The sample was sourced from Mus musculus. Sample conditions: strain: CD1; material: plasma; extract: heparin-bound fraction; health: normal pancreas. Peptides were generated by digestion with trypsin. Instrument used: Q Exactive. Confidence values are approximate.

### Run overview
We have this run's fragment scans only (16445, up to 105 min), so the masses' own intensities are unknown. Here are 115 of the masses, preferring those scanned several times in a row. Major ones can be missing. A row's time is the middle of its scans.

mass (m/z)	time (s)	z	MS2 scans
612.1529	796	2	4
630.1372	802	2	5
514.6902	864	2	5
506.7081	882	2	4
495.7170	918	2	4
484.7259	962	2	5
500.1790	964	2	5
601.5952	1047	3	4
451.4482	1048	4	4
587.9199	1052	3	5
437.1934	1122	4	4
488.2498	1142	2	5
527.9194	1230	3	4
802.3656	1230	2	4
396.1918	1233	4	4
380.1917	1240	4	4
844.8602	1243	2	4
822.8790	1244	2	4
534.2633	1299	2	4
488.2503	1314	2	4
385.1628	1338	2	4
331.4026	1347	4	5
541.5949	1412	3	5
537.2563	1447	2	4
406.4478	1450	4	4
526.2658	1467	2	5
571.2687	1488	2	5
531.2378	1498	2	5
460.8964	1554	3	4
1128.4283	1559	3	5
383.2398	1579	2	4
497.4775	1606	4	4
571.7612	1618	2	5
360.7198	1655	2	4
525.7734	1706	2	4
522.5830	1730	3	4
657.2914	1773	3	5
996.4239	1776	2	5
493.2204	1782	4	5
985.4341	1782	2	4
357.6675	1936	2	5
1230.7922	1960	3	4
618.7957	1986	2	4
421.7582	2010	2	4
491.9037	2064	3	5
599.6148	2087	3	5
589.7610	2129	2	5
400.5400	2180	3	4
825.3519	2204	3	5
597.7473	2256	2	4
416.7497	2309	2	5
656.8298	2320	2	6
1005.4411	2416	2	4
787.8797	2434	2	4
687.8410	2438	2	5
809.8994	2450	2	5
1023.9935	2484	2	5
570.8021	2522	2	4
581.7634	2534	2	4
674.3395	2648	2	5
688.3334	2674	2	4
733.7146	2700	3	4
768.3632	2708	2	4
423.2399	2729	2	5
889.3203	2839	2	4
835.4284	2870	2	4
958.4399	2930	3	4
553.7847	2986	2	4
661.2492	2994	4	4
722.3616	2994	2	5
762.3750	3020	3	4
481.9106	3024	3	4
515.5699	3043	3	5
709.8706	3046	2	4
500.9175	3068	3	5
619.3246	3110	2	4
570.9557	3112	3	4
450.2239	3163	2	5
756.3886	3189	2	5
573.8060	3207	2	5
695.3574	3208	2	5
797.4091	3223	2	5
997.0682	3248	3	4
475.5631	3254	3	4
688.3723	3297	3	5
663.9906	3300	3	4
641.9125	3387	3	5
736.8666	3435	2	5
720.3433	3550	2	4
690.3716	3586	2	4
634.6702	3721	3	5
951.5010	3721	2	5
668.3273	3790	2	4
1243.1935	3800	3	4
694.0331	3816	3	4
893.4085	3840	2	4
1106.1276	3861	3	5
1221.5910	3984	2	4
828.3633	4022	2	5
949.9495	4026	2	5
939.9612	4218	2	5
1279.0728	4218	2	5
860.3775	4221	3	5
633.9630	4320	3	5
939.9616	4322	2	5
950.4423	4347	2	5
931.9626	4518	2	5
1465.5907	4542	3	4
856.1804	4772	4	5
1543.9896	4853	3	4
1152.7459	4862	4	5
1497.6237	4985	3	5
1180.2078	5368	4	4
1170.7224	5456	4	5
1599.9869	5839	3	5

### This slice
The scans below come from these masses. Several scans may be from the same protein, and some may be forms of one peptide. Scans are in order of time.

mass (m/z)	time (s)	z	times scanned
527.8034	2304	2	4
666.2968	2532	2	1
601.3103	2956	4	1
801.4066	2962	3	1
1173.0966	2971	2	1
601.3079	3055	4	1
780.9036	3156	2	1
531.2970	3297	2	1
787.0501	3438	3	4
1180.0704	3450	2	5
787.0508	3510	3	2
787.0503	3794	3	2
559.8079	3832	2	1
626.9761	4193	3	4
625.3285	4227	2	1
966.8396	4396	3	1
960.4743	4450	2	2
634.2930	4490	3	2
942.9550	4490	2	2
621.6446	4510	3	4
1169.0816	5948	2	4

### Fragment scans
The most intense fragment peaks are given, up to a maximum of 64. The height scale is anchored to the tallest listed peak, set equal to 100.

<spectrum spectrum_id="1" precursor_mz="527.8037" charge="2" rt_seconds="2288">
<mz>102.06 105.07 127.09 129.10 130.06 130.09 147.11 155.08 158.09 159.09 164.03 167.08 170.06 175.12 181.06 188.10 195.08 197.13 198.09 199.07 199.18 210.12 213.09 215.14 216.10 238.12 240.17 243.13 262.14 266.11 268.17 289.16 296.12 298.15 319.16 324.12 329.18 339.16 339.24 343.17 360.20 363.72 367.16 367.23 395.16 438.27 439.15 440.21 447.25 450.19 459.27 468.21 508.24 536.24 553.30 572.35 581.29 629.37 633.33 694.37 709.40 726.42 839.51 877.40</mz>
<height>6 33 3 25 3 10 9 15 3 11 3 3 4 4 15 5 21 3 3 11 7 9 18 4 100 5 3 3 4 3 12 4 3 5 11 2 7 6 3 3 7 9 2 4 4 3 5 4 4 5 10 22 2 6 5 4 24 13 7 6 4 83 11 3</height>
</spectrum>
Assignment: SQLPGIVAGGR
Match confidence: very high
Fragment matches:
216.10: b2
726.42: y8
155.08: int. PG
629.37: y7
268.17: int. LPG
199.07: b2-17
839.51: y9
459.27: y5
363.72: y8(2+)
329.18: b3
360.20: y4
188.10: a2
175.12: y1
289.16: y3
709.40: y8-17
367.23: int. PGIV
572.35: y6
127.09: int. PG-28
438.27: int. PGIVA
198.09: b2-18
343.17: y4-17
158.09: y1-17

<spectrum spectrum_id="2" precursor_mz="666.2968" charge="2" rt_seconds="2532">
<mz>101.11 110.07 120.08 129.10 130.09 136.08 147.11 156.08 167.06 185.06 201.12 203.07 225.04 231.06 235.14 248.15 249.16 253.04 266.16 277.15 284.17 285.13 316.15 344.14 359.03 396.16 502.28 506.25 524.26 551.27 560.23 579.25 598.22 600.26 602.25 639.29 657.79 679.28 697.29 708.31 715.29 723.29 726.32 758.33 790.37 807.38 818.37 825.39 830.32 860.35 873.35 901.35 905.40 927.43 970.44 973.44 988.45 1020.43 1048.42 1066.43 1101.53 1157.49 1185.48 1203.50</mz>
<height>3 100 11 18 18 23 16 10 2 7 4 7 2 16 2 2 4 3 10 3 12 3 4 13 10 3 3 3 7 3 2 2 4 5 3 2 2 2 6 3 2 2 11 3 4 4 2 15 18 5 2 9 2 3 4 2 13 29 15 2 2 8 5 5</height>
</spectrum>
Assignment: DDLYVSDAFHK, carrying a sodium ion in place of a proton (+21.982 Da) at an undetermined site
Match confidence: high
Fragment matches:
110.07: imm(H)
1020.43: a9
136.08: imm(Y)
130.09: y1-17
129.10: y1-18
830.32: b7
147.11: y1
231.06: b2
825.39: y7
1048.42: b9
988.45: y8
344.14: b3
284.17: y2
726.32: y6
120.08: imm(F)
266.16: y2-18
901.35: b8
1157.49: a10
203.07: a2
1185.48: b10
807.38: y7-18
249.16: int. LY-28
970.44: y8-18
316.15: a3
277.15: int. LY
502.28: y4
551.27: y9(2+)
708.31: y6-18
285.13: int. FH
101.11: imm(K)
873.35: a8
1101.53: y9
657.79: parent-17(2+)
639.29: y5

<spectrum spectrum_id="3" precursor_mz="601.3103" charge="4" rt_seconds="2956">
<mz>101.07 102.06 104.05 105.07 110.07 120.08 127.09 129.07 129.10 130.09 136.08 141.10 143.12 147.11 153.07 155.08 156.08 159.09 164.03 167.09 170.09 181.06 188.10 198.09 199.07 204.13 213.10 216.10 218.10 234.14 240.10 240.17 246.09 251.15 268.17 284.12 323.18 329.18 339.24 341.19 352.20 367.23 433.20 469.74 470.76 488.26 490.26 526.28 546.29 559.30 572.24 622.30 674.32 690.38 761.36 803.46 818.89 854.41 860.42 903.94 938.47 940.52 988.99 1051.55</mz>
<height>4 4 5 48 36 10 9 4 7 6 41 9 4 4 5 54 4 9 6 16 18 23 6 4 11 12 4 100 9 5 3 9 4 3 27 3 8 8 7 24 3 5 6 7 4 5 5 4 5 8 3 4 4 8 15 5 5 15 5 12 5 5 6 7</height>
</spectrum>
Assignment: SQLPGIVAGGRDDLYVSDAFH(+57.02)K
Match confidence: moderate
Fragment matches:
216.10: b2
155.08: int. PG
136.08: imm(Y)
110.07: imm(H)
268.17: int. LPG
341.19: y2
761.36: y6
854.41: y15(2+)
903.94: y16(2+)
199.07: b2-17
120.08: imm(F)
127.09: int. PG-28
559.30: y4
323.18: y2-18
329.18: b3
129.10: y1-18
130.09: y1-17
188.10: a2
988.99: y18(2+)
818.89: y14(2+)
860.42: y7
488.26: y3
367.23: int. PGIV
147.11: y1
101.07: imm(Q)
674.32: y5
129.07: int. AG
198.09: b2-18

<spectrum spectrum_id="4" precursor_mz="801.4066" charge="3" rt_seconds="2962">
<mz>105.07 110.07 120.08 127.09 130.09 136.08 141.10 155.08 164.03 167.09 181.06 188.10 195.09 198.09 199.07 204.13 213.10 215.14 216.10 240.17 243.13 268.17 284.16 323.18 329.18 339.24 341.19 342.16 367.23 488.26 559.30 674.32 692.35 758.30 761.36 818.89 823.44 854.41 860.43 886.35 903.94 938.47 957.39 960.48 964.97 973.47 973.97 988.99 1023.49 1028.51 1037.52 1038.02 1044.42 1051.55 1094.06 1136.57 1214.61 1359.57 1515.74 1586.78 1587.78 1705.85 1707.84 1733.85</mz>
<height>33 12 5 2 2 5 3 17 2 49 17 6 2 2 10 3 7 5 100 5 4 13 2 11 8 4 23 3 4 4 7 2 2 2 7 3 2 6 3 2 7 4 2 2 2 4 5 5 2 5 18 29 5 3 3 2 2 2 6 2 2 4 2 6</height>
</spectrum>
Against scan 1, this peptide measures about 1347.61 Da heavier. The peaks in common include that scan's b2 and b3. Moved by the same mass, divided by the ion's charge: scan 1's y8(2+) to 1037.52 (y19(2+) here).
Assignment: SQLPGIVAGGRDDLYVSDAFH(+57.02)K
Match confidence: moderate
Fragment matches:
216.10: b2
1038.02: y19(2+) isotope
341.19: y2
1037.52: y19(2+)
155.08: int. PG
268.17: int. LPG
110.07: imm(H)
323.18: y2-18
199.07: b2-17
329.18: b3
903.94: y16(2+)
559.30: y4
761.36: y6
854.41: y15(2+)
188.10: a2
988.99: y18(2+)
136.08: imm(Y)
120.08: imm(F)
1028.51: y19-18(2+)
488.26: y3
367.23: int. PGIV
1094.06: y20(2+)
342.16: int. FH(+57.02)
818.89: y14(2+)
860.43: y7
1136.57: y9
674.32: y5
198.09: b2-18
1023.49: y8
127.09: int. PG-28
130.09: y1-17
960.48: y17(2+)

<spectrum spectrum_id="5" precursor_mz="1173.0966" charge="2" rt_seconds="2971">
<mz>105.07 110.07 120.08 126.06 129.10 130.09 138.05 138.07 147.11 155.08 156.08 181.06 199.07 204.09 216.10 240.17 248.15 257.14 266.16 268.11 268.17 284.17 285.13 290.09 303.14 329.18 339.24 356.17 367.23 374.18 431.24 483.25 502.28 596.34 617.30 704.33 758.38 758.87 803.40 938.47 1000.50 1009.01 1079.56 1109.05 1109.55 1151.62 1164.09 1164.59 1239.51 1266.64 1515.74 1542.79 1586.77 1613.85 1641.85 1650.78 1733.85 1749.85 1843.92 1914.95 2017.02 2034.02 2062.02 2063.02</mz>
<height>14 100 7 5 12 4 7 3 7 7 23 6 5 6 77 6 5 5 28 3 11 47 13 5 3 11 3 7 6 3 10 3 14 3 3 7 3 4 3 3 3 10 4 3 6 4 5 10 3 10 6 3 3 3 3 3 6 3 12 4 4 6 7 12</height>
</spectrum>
Relative to scan 1, the neutral mass is about 1290.59 Da heavier. The peaks in common include scan 1's b2 and b3. Shifted by that mass, divided by the ion's charge: that scan's y4 to 1650.78 (y15 here), y5 to 1749.85 (y16 here), y8 to 2017.02 (y19 here), y8(2+) to 1009.01 (y19(2+) here).
Assignment: SQLPGIVAGGRDDLYVSDAFHK
Match confidence: very high
Fragment matches:
110.07: imm(H)
216.10: b2
284.17: y2
266.16: y2-18
502.28: y4
285.13: int. FH
1843.92: b18
2063.02: b20 isotope
129.10: y1-18
268.17: int. LPG
329.18: b3
431.24: y3
1009.01: y19(2+)
1164.59: parent-17(2+)
1266.64: b13
147.11: y1
120.08: imm(F)
2062.02: b20
356.17: int. AFH
155.08: int. PG
704.33: y6
2034.02: a20
367.23: int. PGIV
1164.09: parent-18(2+)
199.07: b2-17
257.14: int. FH-28
2017.02: y19
1914.95: b19
1151.62: b12
130.09: y1-17
1079.56: y9
1542.79: b15
1641.85: b16
1650.78: y15
1613.85: a16
803.40: y7
596.34: b6
617.30: y5
483.25: b5
1000.50: y19-17(2+)
1749.85: y16

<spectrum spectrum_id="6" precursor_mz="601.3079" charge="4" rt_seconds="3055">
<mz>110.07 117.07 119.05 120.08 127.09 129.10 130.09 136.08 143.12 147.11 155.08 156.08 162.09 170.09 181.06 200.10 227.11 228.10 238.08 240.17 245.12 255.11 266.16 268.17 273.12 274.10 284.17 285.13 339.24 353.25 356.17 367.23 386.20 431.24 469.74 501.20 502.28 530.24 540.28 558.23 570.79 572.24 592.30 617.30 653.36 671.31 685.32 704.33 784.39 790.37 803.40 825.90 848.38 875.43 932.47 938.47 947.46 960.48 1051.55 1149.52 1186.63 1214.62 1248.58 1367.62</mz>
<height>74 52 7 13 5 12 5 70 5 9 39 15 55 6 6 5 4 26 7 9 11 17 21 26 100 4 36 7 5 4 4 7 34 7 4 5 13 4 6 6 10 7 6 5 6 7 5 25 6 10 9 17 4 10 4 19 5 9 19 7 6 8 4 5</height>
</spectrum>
Compared with scan 5, this peptide measures about 57.02 Da heavier. Shared peaks include scan 5's y1, y2, y3, y4, y5, y6 and y7. Shifted by that mass: that scan's b2 to 273.12, b3 to 386.20, b5 to 540.28, b6 to 653.36.
Assignment: (+57.02)-SQLPGIVAGGRDDLYVSDAFHK
Match confidence: moderate
Fragment matches:
273.12: b2
110.07: imm(H)
136.08: imm(Y)
117.07: a1
155.08: int. PG
284.17: y2
386.20: b3
268.17: int. LPG
704.33: y6
266.16: y2-18
825.90: y15(2+)
255.11: b2-18
502.28: y4
120.08: imm(F)
129.10: y1-18
245.12: a2
875.43: y16(2+)
790.37: y14(2+)
803.40: y7
147.11: y1
960.48: y18(2+)
431.24: y3
367.23: int. PGIV
285.13: int. FH
540.28: b5
653.36: b6
617.30: y5
130.09: y1-17
127.09: int. PG-28
356.17: int. AFH
274.10: int. SDA

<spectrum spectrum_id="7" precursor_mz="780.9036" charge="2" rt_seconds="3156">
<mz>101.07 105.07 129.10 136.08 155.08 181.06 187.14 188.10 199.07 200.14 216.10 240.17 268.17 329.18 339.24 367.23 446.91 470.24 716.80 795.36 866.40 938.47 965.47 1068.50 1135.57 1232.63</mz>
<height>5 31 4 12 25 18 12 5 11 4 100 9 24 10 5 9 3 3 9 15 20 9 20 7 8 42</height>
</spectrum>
Compared with scan 1, the neutral mass is about 506.20 Da heavier. The peaks in common include that scan's b2 and b3. Moved by the same mass: that scan's y3 to 795.36 (y7 here), y4 to 866.40 (y8 here), y5 to 965.47 (y9 here), y7 to 1135.57 (y11 here), y8 to 1232.63 (y12 here).
Assignment: SQLPGIVAGGRDDLY
Match confidence: high
Fragment matches:
216.10: b2
1232.63: y12
155.08: int. PG
268.17: int. LPG
965.47: y9
866.40: y8
795.36: y7
136.08: imm(Y)
199.07: b2-17
329.18: b3
367.23: int. PGIV
1135.57: y11
188.10: a2
101.07: imm(Q)

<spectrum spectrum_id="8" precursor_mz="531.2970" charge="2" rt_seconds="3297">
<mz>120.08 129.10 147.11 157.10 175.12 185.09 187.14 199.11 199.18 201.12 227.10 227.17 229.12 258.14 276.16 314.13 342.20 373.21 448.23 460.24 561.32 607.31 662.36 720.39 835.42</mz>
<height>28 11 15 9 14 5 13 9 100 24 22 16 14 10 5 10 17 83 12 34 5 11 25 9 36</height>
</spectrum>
Assignment: LIDLFSPEK
Match confidence: very high
Fragment matches:
199.18: a2
373.21: y3
835.42: y7
460.24: y4
120.08: imm(F)
201.12: int. ID-28
227.10: int. PE
342.20: b3
227.17: b2
147.11: y1
229.12: int. ID
129.10: y1-18
607.31: y5
314.13: int. SPE
258.14: y2-18
720.39: y6
157.10: int. SP-28
199.11: int. PE-28
185.09: int. SP
276.16: y2

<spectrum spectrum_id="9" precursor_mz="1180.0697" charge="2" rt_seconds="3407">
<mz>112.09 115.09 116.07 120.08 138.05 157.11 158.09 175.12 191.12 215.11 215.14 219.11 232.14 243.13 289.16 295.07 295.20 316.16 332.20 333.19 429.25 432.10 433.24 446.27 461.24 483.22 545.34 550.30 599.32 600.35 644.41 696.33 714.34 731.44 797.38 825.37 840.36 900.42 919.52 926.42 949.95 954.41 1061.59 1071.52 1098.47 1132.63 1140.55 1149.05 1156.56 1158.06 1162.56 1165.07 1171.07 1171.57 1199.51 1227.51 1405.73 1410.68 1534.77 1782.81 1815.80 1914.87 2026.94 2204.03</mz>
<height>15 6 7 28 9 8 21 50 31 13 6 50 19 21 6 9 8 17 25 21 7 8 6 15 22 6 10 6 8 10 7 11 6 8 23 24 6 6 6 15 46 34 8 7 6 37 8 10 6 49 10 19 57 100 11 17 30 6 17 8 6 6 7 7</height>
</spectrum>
Assignment: no reliable match

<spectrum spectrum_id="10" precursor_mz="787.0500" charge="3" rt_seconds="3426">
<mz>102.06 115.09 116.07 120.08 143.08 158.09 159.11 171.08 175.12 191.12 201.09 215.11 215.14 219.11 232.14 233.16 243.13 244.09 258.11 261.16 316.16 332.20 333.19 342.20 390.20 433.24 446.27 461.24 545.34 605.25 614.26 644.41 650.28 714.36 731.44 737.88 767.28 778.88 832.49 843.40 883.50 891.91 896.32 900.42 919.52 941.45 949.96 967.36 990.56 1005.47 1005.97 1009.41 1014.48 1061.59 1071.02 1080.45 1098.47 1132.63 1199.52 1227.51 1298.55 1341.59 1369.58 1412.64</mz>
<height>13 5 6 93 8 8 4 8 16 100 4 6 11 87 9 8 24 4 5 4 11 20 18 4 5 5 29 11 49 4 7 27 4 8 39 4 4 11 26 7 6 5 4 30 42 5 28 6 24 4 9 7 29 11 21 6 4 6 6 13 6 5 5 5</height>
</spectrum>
Assignment: AFLEVNEEGSEAAASTSVVITGR + a sodium ion in place of a proton (+21.982 Da) (site open)
Match confidence: high
Fragment matches:
191.12: a2
120.08: imm(F)
219.11: b2
545.34: y5
919.52: y9
731.44: y7
900.42: y18(2+)
446.27: y4
1014.48: y20(2+)
949.96: y19(2+)
644.41: y6
832.49: y8
243.13: int. LE
990.56: y10
1071.02: y21(2+)
332.20: b3
333.19: y3
175.12: y1
102.06: imm(E)
1227.51: b11
778.88: y16(2+)
316.16: y3-17
461.24: b4
215.14: int. IT
1061.59: y11
232.14: y2
1005.97: y20-17(2+)
233.16: int. FL-28
143.08: int. AA
158.09: y1-17
843.40: y17(2+)
215.11: y2-17
1199.52: a11
1132.63: y12
1298.55: b12
115.09: int. AA-28
1369.58: b13
1341.59: a13
433.24: a4
390.20: int. FLE
891.91: y18-17(2+)
244.09: int. NE
261.16: int. FL
342.20: int. LEV
201.09: int. EA
1005.47: y20-18(2+)
1098.47: b10

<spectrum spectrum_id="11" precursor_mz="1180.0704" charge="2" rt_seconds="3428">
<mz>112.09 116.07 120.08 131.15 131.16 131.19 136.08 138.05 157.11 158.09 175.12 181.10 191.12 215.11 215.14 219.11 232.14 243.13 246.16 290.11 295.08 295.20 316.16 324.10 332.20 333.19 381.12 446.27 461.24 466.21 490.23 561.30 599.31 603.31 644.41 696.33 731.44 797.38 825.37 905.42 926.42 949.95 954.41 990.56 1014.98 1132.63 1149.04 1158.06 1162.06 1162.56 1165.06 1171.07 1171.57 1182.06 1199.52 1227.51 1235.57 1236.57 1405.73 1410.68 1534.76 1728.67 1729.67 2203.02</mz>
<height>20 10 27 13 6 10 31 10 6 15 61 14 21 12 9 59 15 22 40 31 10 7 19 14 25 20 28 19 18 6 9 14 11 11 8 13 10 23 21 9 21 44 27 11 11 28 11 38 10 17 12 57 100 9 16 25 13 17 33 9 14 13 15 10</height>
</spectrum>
Same neutral mass as scan 10, in a different charge state and at about the same time. A modification may sit on another residue here, which would move the fragments between the two sites. Recurring here: scan 10's y2, y3, y4, y6, y7, y10, y12 and y19(2+).
Assignment: AFLEVNEEGSEAAASTSVVITGR and a sodium ion in place of a proton (+21.982 Da), position not fixed by the fragments
Match confidence: high
Fragment matches:
1171.57: parent-17(2+)
175.12: y1
219.11: b2
1171.07: parent-18(2+)
949.95: y19(2+)
1405.73: y15
1132.63: y12
120.08: imm(F)
954.41: b8
1227.51: b11
332.20: b3
797.38: a7
243.13: int. LE
926.42: a8
191.12: a2
825.37: b7
333.19: y3
112.09: imm(R-17)
316.16: y3-17
446.27: y4
461.24: b4
1199.52: a11
232.14: y2
158.09: y1-17
1534.76: y16
215.11: y2-17
990.56: y10
731.44: y7
215.14: int. IT
644.41: y6
157.11: y1-18

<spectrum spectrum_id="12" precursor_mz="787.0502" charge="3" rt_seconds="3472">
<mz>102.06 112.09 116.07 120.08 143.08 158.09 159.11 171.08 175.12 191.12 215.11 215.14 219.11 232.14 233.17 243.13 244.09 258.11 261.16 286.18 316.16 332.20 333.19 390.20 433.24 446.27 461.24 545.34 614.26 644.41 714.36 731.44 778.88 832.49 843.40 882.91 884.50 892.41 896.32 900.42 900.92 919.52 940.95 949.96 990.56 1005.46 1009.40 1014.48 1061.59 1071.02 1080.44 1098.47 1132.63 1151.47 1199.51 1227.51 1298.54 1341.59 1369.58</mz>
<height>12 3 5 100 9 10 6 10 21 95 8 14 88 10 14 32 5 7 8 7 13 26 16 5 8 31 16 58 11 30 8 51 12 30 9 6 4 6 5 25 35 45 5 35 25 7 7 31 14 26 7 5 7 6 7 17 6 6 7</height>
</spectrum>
Same precursor as scan 10. A modification may sit on another residue here, which would move the fragments between the two sites. The peaks in common include scan 10's y11, y12, y16(2+), y17(2+), y18(2+), y19(2+), y20(2+) and y21(2+).
Assignment: AFLEVNEEGSEAAASTSVVITGR + a sodium ion in place of a proton (+21.982 Da) (site open)
Match confidence: high
Fragment matches:
120.08: imm(F)
191.12: a2
219.11: b2
545.34: y5
731.44: y7
919.52: y9
900.92: y18(2+) isotope
949.96: y19(2+)
243.13: int. LE
446.27: y4
1014.48: y20(2+)
832.49: y8
644.41: y6
332.20: b3
1071.02: y21(2+)
900.42: y18(2+)
990.56: y10
175.12: y1
1227.51: b11
333.19: y3
461.24: b4
215.14: int. IT
1061.59: y11
233.17: int. FL-28
316.16: y3-17
778.88: y16(2+)
102.06: imm(E)
158.09: y1-17
232.14: y2
843.40: y17(2+)
143.08: int. AA
433.24: a4
714.36: y15(2+)
261.16: int. FL
215.11: y2-17
1132.63: y12
1005.46: y20-18(2+)
1369.58: b13
286.18: int. SVV
1199.51: a11
1298.54: b12
1341.59: a13
390.20: int. FLE
940.95: y19-18(2+)
244.09: int. NE
112.09: imm(R-17)

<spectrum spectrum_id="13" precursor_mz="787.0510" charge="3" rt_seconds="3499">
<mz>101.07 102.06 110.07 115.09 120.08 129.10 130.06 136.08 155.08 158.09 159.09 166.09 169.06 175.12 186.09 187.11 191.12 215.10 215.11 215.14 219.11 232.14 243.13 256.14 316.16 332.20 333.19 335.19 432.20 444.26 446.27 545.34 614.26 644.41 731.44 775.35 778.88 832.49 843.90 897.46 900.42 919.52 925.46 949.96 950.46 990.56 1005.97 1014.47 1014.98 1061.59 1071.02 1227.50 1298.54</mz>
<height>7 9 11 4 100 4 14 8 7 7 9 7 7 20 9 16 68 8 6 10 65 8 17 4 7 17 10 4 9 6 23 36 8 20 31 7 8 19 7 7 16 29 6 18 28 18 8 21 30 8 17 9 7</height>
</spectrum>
Same precursor as scan 12 and at about the same time. A modification may sit on another residue here, which would move the fragments between the two sites. Shared peaks include scan 12's y9, y10, y11, y16(2+), y18(2+), y19(2+), y20(2+) and y21(2+).
Assignment: AFLEVNEEGSEAAASTSVVITGR + a sodium ion in place of a proton (+21.982 Da) (site open)
Match confidence: high
Fragment matches:
120.08: imm(F)
191.12: a2
219.11: b2
545.34: y5
731.44: y7
1014.98: y20(2+) isotope
919.52: y9
950.46: y19(2+) isotope
446.27: y4
1014.47: y20(2+)
644.41: y6
175.12: y1
832.49: y8
990.56: y10
949.96: y19(2+)
243.13: int. LE
1071.02: y21(2+)
332.20: b3
187.11: int. SV
900.42: y18(2+)
333.19: y3
215.14: int. IT
1227.50: b11
102.06: imm(E)
778.88: y16(2+)
1005.97: y20-17(2+)
232.14: y2
1061.59: y11
1298.54: b12
158.09: y1-17
316.16: y3-17
215.11: y2-17

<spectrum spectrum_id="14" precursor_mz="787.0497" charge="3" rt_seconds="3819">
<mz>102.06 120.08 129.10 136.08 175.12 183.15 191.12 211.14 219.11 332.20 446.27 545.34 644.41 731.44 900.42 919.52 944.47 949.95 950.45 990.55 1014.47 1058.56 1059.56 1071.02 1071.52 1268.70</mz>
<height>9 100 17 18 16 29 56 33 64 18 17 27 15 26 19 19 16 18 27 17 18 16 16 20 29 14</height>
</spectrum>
The same precursor as scan 10, but 7 min later. A modification may sit on another residue here, which would move the fragments between the two sites. The peaks in common include scan 10's y6, y7, y9, y10, y18(2+), y19(2+), y20(2+) and y21(2+).
Assignment: AFLEVNEEGSEAAASTSVVITGR with a sodium ion in place of a proton (+21.982 Da) (unlocalised)
Match confidence: high
Fragment matches:
120.08: imm(F)
219.11: b2
191.12: a2
1071.52: y21(2+) isotope
950.45: y19(2+) isotope
545.34: y5
731.44: y7
1071.02: y21(2+)
900.42: y18(2+)
919.52: y9
1014.47: y20(2+)
332.20: b3
949.95: y19(2+)
446.27: y4
990.55: y10
175.12: y1
644.41: y6
102.06: imm(E)

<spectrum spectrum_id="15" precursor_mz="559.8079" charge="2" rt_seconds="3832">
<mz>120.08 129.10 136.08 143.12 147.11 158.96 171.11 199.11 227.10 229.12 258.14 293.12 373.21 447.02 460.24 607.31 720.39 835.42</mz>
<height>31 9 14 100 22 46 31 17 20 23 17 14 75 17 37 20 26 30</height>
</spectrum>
Compared with scan 8, this peptide measures about 57.02 Da heavier. Shared peaks include scan 8's y1, y3, y4, y5, y6 and y7.
Assignment: GLIDLFSPEK
Match confidence: very high
Fragment matches:
143.12: a2
373.21: y3
460.24: y4
171.11: b2
120.08: imm(F)
835.42: y7
720.39: y6
229.12: int. ID
147.11: y1
227.10: int. PE
607.31: y5
199.11: int. PE-28
258.14: y2-18
129.10: y1-18

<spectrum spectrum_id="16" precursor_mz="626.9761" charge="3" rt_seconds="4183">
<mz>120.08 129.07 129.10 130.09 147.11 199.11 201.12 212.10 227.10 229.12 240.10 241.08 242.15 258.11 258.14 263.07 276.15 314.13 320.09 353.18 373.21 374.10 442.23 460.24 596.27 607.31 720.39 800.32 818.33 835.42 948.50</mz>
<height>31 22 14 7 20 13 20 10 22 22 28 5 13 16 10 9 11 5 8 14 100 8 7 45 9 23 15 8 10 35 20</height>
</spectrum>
Compared with scan 15, this peptide measures about 760.31 Da heavier. Recurring here: that scan's y1, y3, y4, y5, y6 and y7.
Assignment: EQLQDM(+15.99)GLIDLFSPEK
Match confidence: very high
Fragment matches:
373.21: y3
460.24: y4
835.42: y7
120.08: imm(F)
240.10: b2-18
607.31: y5
229.12: int. ID
227.10: int. PE
147.11: y1
948.50: y8
201.12: int. ID-28
258.11: b2
720.39: y6
129.10: y1-18
353.18: b3-18
199.11: int. PE-28
242.15: int. QL
276.15: y2
818.33: b7
258.14: y2-18
596.27: b5-18
263.07: int. DM(+15.99)
320.09: int. DM(+15.99)G
800.32: b7-18
130.09: y1-17
442.23: y4-18
314.13: int. SPE
241.08: b2-17

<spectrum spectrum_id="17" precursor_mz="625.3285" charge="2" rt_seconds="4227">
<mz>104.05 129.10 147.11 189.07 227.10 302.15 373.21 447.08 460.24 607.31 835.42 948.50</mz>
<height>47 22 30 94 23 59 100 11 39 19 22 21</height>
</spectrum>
Compared with scan 15, this peptide measures about 131.04 Da heavier. The peaks in common include that scan's y1, y3, y4, y5 and y7. Moved by the same mass: that scan's b2 to 302.15 (b3 here).
Assignment: MGLIDLFSPEK
Match confidence: very high
Fragment matches:
373.21: y3
189.07: b2
302.15: b3
104.05: imm(M)
460.24: y4
147.11: y1
227.10: int. PE
835.42: y7
129.10: y1-18
948.50: y8
607.31: y5

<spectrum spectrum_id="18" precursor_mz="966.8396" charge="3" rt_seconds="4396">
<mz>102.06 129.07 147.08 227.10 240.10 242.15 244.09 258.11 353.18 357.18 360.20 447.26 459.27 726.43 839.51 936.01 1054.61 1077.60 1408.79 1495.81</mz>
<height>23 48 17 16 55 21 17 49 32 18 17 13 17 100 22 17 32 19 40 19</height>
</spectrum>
Against scan 1, the neutral mass is about 1843.90 Da heavier. Recurring here: that scan's y4, y5, y8 and y9.
Assignment: EQLQDMGLIDLFSPEKSQLPGIVAGGR
Match confidence: high
Fragment matches:
726.43: y8
240.10: b2-18
258.11: b2
129.07: int. AG
1408.79: y14
1054.61: y11
353.18: b3-18
102.06: a1
839.51: y9
242.15: int. QL
1495.81: y15
1077.60: y21(2+)
357.18: int. LQD
936.01: y18(2+)
459.27: y5
244.09: int. QD
360.20: y4
227.10: int. PE

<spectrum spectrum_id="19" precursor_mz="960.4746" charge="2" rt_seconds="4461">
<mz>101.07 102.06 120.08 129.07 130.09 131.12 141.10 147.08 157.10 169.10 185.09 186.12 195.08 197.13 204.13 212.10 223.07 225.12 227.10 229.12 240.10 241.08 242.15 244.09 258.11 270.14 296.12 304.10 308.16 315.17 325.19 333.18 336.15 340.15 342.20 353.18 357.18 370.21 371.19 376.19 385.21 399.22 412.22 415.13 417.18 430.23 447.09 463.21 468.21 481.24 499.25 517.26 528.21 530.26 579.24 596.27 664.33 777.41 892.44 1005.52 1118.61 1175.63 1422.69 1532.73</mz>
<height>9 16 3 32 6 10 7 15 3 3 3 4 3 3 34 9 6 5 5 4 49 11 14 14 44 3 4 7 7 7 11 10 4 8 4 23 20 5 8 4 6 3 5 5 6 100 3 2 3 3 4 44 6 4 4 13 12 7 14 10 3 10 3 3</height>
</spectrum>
Compared with scan 18, this peptide measures about 978.56 Da lighter. Shared peaks include scan 18's b2. Moved by the same mass: scan 18's y14 to 430.23 (y3 here), y15 to 517.26 (y4 here).
Assignment: EQLQDMGLIDLFSPEK(+57.02)
Match confidence: low
Other contenders: EQLQDMGLIDLFSPE(+57.02)K - very low
Same sequence; the site is what is uncertain.
Fragment matches for the first candidate:
430.23: y3
240.10: b2-18
517.26: y4
258.11: b2
204.13: y1
353.18: b3-18
357.18: int. LQD
102.06: a1
244.09: int. QD
892.44: y7
242.15: int. QL
596.27: b5-18
664.33: y5
241.08: b2-17
1175.63: y10
333.18: y2
1005.52: y8
101.07: imm(Q)
371.19: b3
304.10: int. DMG
777.41: y6
315.17: y2-18
417.18: int. DMGL
227.10: int. PE
370.21: int. QLQ
412.22: y3-18
229.12: int. ID
186.12: y1-18
342.20: int. LID
499.25: b4
376.19: int. DLF
120.08: imm(F)
399.22: int. GLID
1532.73: y13-17
185.09: int. SP
1118.61: y9
157.10: int. SP-28
481.24: b4-18
463.21: int. DLFS

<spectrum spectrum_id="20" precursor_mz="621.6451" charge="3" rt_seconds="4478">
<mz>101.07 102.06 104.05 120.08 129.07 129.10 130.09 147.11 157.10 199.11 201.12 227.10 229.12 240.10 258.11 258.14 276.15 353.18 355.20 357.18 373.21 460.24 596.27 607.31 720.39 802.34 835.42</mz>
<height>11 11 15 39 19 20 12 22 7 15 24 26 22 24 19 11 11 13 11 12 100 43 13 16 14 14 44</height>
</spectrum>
Relative to scan 16, the neutral mass is about 15.99 Da lighter. Recurring here: that scan's b2, y1, y2, y3, y4, y5, y6 and y7. Shifted by that mass: that scan's b7 to 802.34.
Assignment: EQLQDMGLIDLFSPEK
Match confidence: very high
Fragment matches:
373.21: y3
835.42: y7
460.24: y4
120.08: imm(F)
227.10: int. PE
240.10: b2-18
201.12: int. ID-28
147.11: y1
229.12: int. ID
129.10: y1-18
258.11: b2
607.31: y5
199.11: int. PE-28
104.05: imm(M)
720.39: y6
802.34: b7
596.27: b5-18
353.18: b3-18
357.18: int. LQD
130.09: y1-17
101.07: imm(Q)
355.20: y3-18
258.14: y2-18
276.15: y2
102.06: a1

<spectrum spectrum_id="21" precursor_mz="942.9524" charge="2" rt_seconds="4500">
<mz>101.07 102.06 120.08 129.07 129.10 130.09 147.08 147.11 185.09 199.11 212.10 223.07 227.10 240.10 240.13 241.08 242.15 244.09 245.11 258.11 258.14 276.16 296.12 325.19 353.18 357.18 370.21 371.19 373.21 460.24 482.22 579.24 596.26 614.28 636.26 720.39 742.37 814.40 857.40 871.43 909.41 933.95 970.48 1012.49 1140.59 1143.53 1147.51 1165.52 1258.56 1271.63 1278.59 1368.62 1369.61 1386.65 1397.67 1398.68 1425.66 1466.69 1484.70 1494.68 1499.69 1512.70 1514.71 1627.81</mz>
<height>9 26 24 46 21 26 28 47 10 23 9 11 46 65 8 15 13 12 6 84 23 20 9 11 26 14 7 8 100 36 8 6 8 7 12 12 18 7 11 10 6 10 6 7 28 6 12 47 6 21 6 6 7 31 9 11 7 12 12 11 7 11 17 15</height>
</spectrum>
Against scan 20, the neutral mass is about 21.98 Da heavier. Recurring here: scan 20's b2, y1, y2, y3, y4 and y6. Moved by the same mass: scan 20's y7 to 857.40.
Assignment: EQLQDMGLIDLFSPEK + a sodium ion in place of a proton (+21.982 Da) (site open)
Match confidence: high
Fragment matches:
373.21: y3
258.11: b2
240.10: b2-18
1165.52: b10
147.11: y1
227.10: int. PE
460.24: y4
1386.65: y12
1140.59: y10
353.18: b3-18
102.06: a1
130.09: y1-17
120.08: imm(F)
199.11: int. PE-28
258.14: y2-18
1271.63: y11
129.10: y1-18
276.16: y2
1514.71: y13
241.08: b2-17
1627.81: y14
357.18: int. LQD
242.15: int. QL
1484.70: a13
720.39: y6
244.09: int. QD
1147.51: b10-18
1494.68: b13-18
1398.68: a12 isotope
857.40: y7
1512.70: b13
185.09: int. SP
933.95: parent-18(2+)
1397.67: a12
101.07: imm(Q)
482.22: b4-17
371.19: b3
596.26: b5-18
814.40: y14(2+)
1425.66: b12
370.21: int. QLQ
614.28: b5
970.48: y8
1278.59: b11

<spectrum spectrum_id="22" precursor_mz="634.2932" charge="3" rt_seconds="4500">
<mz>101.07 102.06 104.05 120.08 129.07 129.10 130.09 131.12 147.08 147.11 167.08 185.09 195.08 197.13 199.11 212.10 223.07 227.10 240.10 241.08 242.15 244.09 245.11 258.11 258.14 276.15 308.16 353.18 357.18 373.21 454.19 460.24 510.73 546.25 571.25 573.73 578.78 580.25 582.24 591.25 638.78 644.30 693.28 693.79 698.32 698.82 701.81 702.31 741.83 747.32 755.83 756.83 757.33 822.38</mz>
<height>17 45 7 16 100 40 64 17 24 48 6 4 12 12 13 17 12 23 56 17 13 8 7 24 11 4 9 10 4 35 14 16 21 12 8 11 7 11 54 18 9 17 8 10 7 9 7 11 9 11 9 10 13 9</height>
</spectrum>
Against scan 20, this peptide measures about 37.94 Da heavier. Recurring here: scan 20's b2, y1, y2, y3 and y4.
Assignment: EQLQDMGLIDLFSPEK with a calcium ion in place of two protons (+37.947 Da) (unlocalised)
Match confidence: high
Fragment matches:
130.09: y1-17
240.10: b2-18
147.11: y1
102.06: a1
129.10: y1-18
373.21: y3
258.11: b2
227.10: int. PE
241.08: b2-17
101.07: imm(Q)
644.30: y11(2+)
120.08: imm(F)
460.24: y4
199.11: int. PE-28
757.33: y13-17(2+)
242.15: int. QL
258.14: y2-18
702.31: y12(2+) isotope
353.18: b3-18
756.83: y13-18(2+)
822.38: y14(2+)
244.09: int. QD
104.05: imm(M)
578.78: y10(2+)
701.81: y12(2+)
167.08: int. SP-18
357.18: int. LQD
276.15: y2
185.09: int. SP

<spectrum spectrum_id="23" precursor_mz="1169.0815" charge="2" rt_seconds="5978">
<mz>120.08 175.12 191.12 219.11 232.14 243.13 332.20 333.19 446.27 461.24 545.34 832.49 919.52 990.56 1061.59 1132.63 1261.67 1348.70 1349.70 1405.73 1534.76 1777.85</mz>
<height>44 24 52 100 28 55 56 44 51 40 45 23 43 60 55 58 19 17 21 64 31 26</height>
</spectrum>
Relative to scan 11, this peptide measures about 21.98 Da lighter. Recurring here: that scan's y1, y2, y3, y4, y10, y12, y15 and y16.
Assignment: AFLEVNEEGSEAAASTSVVITGR
Match confidence: very high
Fragment matches:
219.11: b2
1405.73: y15
990.56: y10
1132.63: y12
332.20: b3
243.13: int. LE
1061.59: y11
191.12: a2
446.27: y4
545.34: y5
333.19: y3
120.08: imm(F)
919.52: y9
461.24: b4
1534.76: y16
232.14: y2
1777.85: y18
175.12: y1
832.49: y8
1349.70: y14 isotope
1261.67: y13
1348.70: y14

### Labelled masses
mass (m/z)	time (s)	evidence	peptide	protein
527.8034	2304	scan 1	SQLPGIVAGGR	Serpinc1
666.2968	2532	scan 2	DDLYVSDAFHK with a sodium ion in place of a proton (+21.982 Da); the site is not settled	Serpinc1
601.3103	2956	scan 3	SQLPGIVAGGRDDLYVSDAFH(+57.02)K (uncertain)	Serpinc1, if the peptide is right
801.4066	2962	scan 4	SQLPGIVAGGRDDLYVSDAFH(+57.02)K (uncertain)	Serpinc1, if the peptide is right
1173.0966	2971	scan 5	SQLPGIVAGGRDDLYVSDAFHK	Serpinc1
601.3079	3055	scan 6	(+57.02)-SQLPGIVAGGRDDLYVSDAFHK (uncertain)	Serpinc1, if the peptide is right
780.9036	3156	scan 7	SQLPGIVAGGRDDLY	Serpinc1
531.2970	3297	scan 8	LIDLFSPEK	Serpinc1
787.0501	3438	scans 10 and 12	AFLEVNEEGSEAAASTSVVITGR plus a sodium ion in place of a proton (+21.982 Da), site not determined	Serpinc1
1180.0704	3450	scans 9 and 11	AFLEVNEEGSEAAASTSVVITGR plus a sodium ion in place of a proton (+21.982 Da), site not determined	Serpinc1
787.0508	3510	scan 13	AFLEVNEEGSEAAASTSVVITGR + a sodium ion in place of a proton (+21.982 Da) (site open)	Serpinc1
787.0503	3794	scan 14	AFLEVNEEGSEAAASTSVVITGR with a sodium ion in place of a proton (+21.982 Da); the site is not settled	Serpinc1
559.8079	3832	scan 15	GLIDLFSPEK	Serpinc1
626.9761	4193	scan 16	EQLQDM(+15.99)GLIDLFSPEK	Serpinc1
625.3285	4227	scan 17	MGLIDLFSPEK	Serpinc1
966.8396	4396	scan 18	EQLQDMGLIDLFSPEKSQLPGIVAGGR	Serpinc1
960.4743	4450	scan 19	EQLQDMGLIDLFSPEK(+57.02) (uncertain)	Serpinc1, if the peptide is right
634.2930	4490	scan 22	EQLQDMGLIDLFSPEK plus a calcium ion in place of two protons (+37.947 Da), site not determined	Serpinc1
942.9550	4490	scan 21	EQLQDMGLIDLFSPEK, carrying a sodium ion in place of a proton (+21.982 Da) at an undetermined site	Serpinc1
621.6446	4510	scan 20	EQLQDMGLIDLFSPEK	Serpinc1
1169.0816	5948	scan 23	AFLEVNEEGSEAAASTSVVITGR	Serpinc1

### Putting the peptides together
- Scans 1, 2, 5, 7, 8, 10, 11, 12, 13, 14, 15, 16, 17, 18, 20, 21, 22 and 23: 10 peptides of Antithrombin-III (Serpinc1, P32261). These scans cover residues 366-426 of its 465 residues. Scans 3, 4, 6 and 19 may belong here too.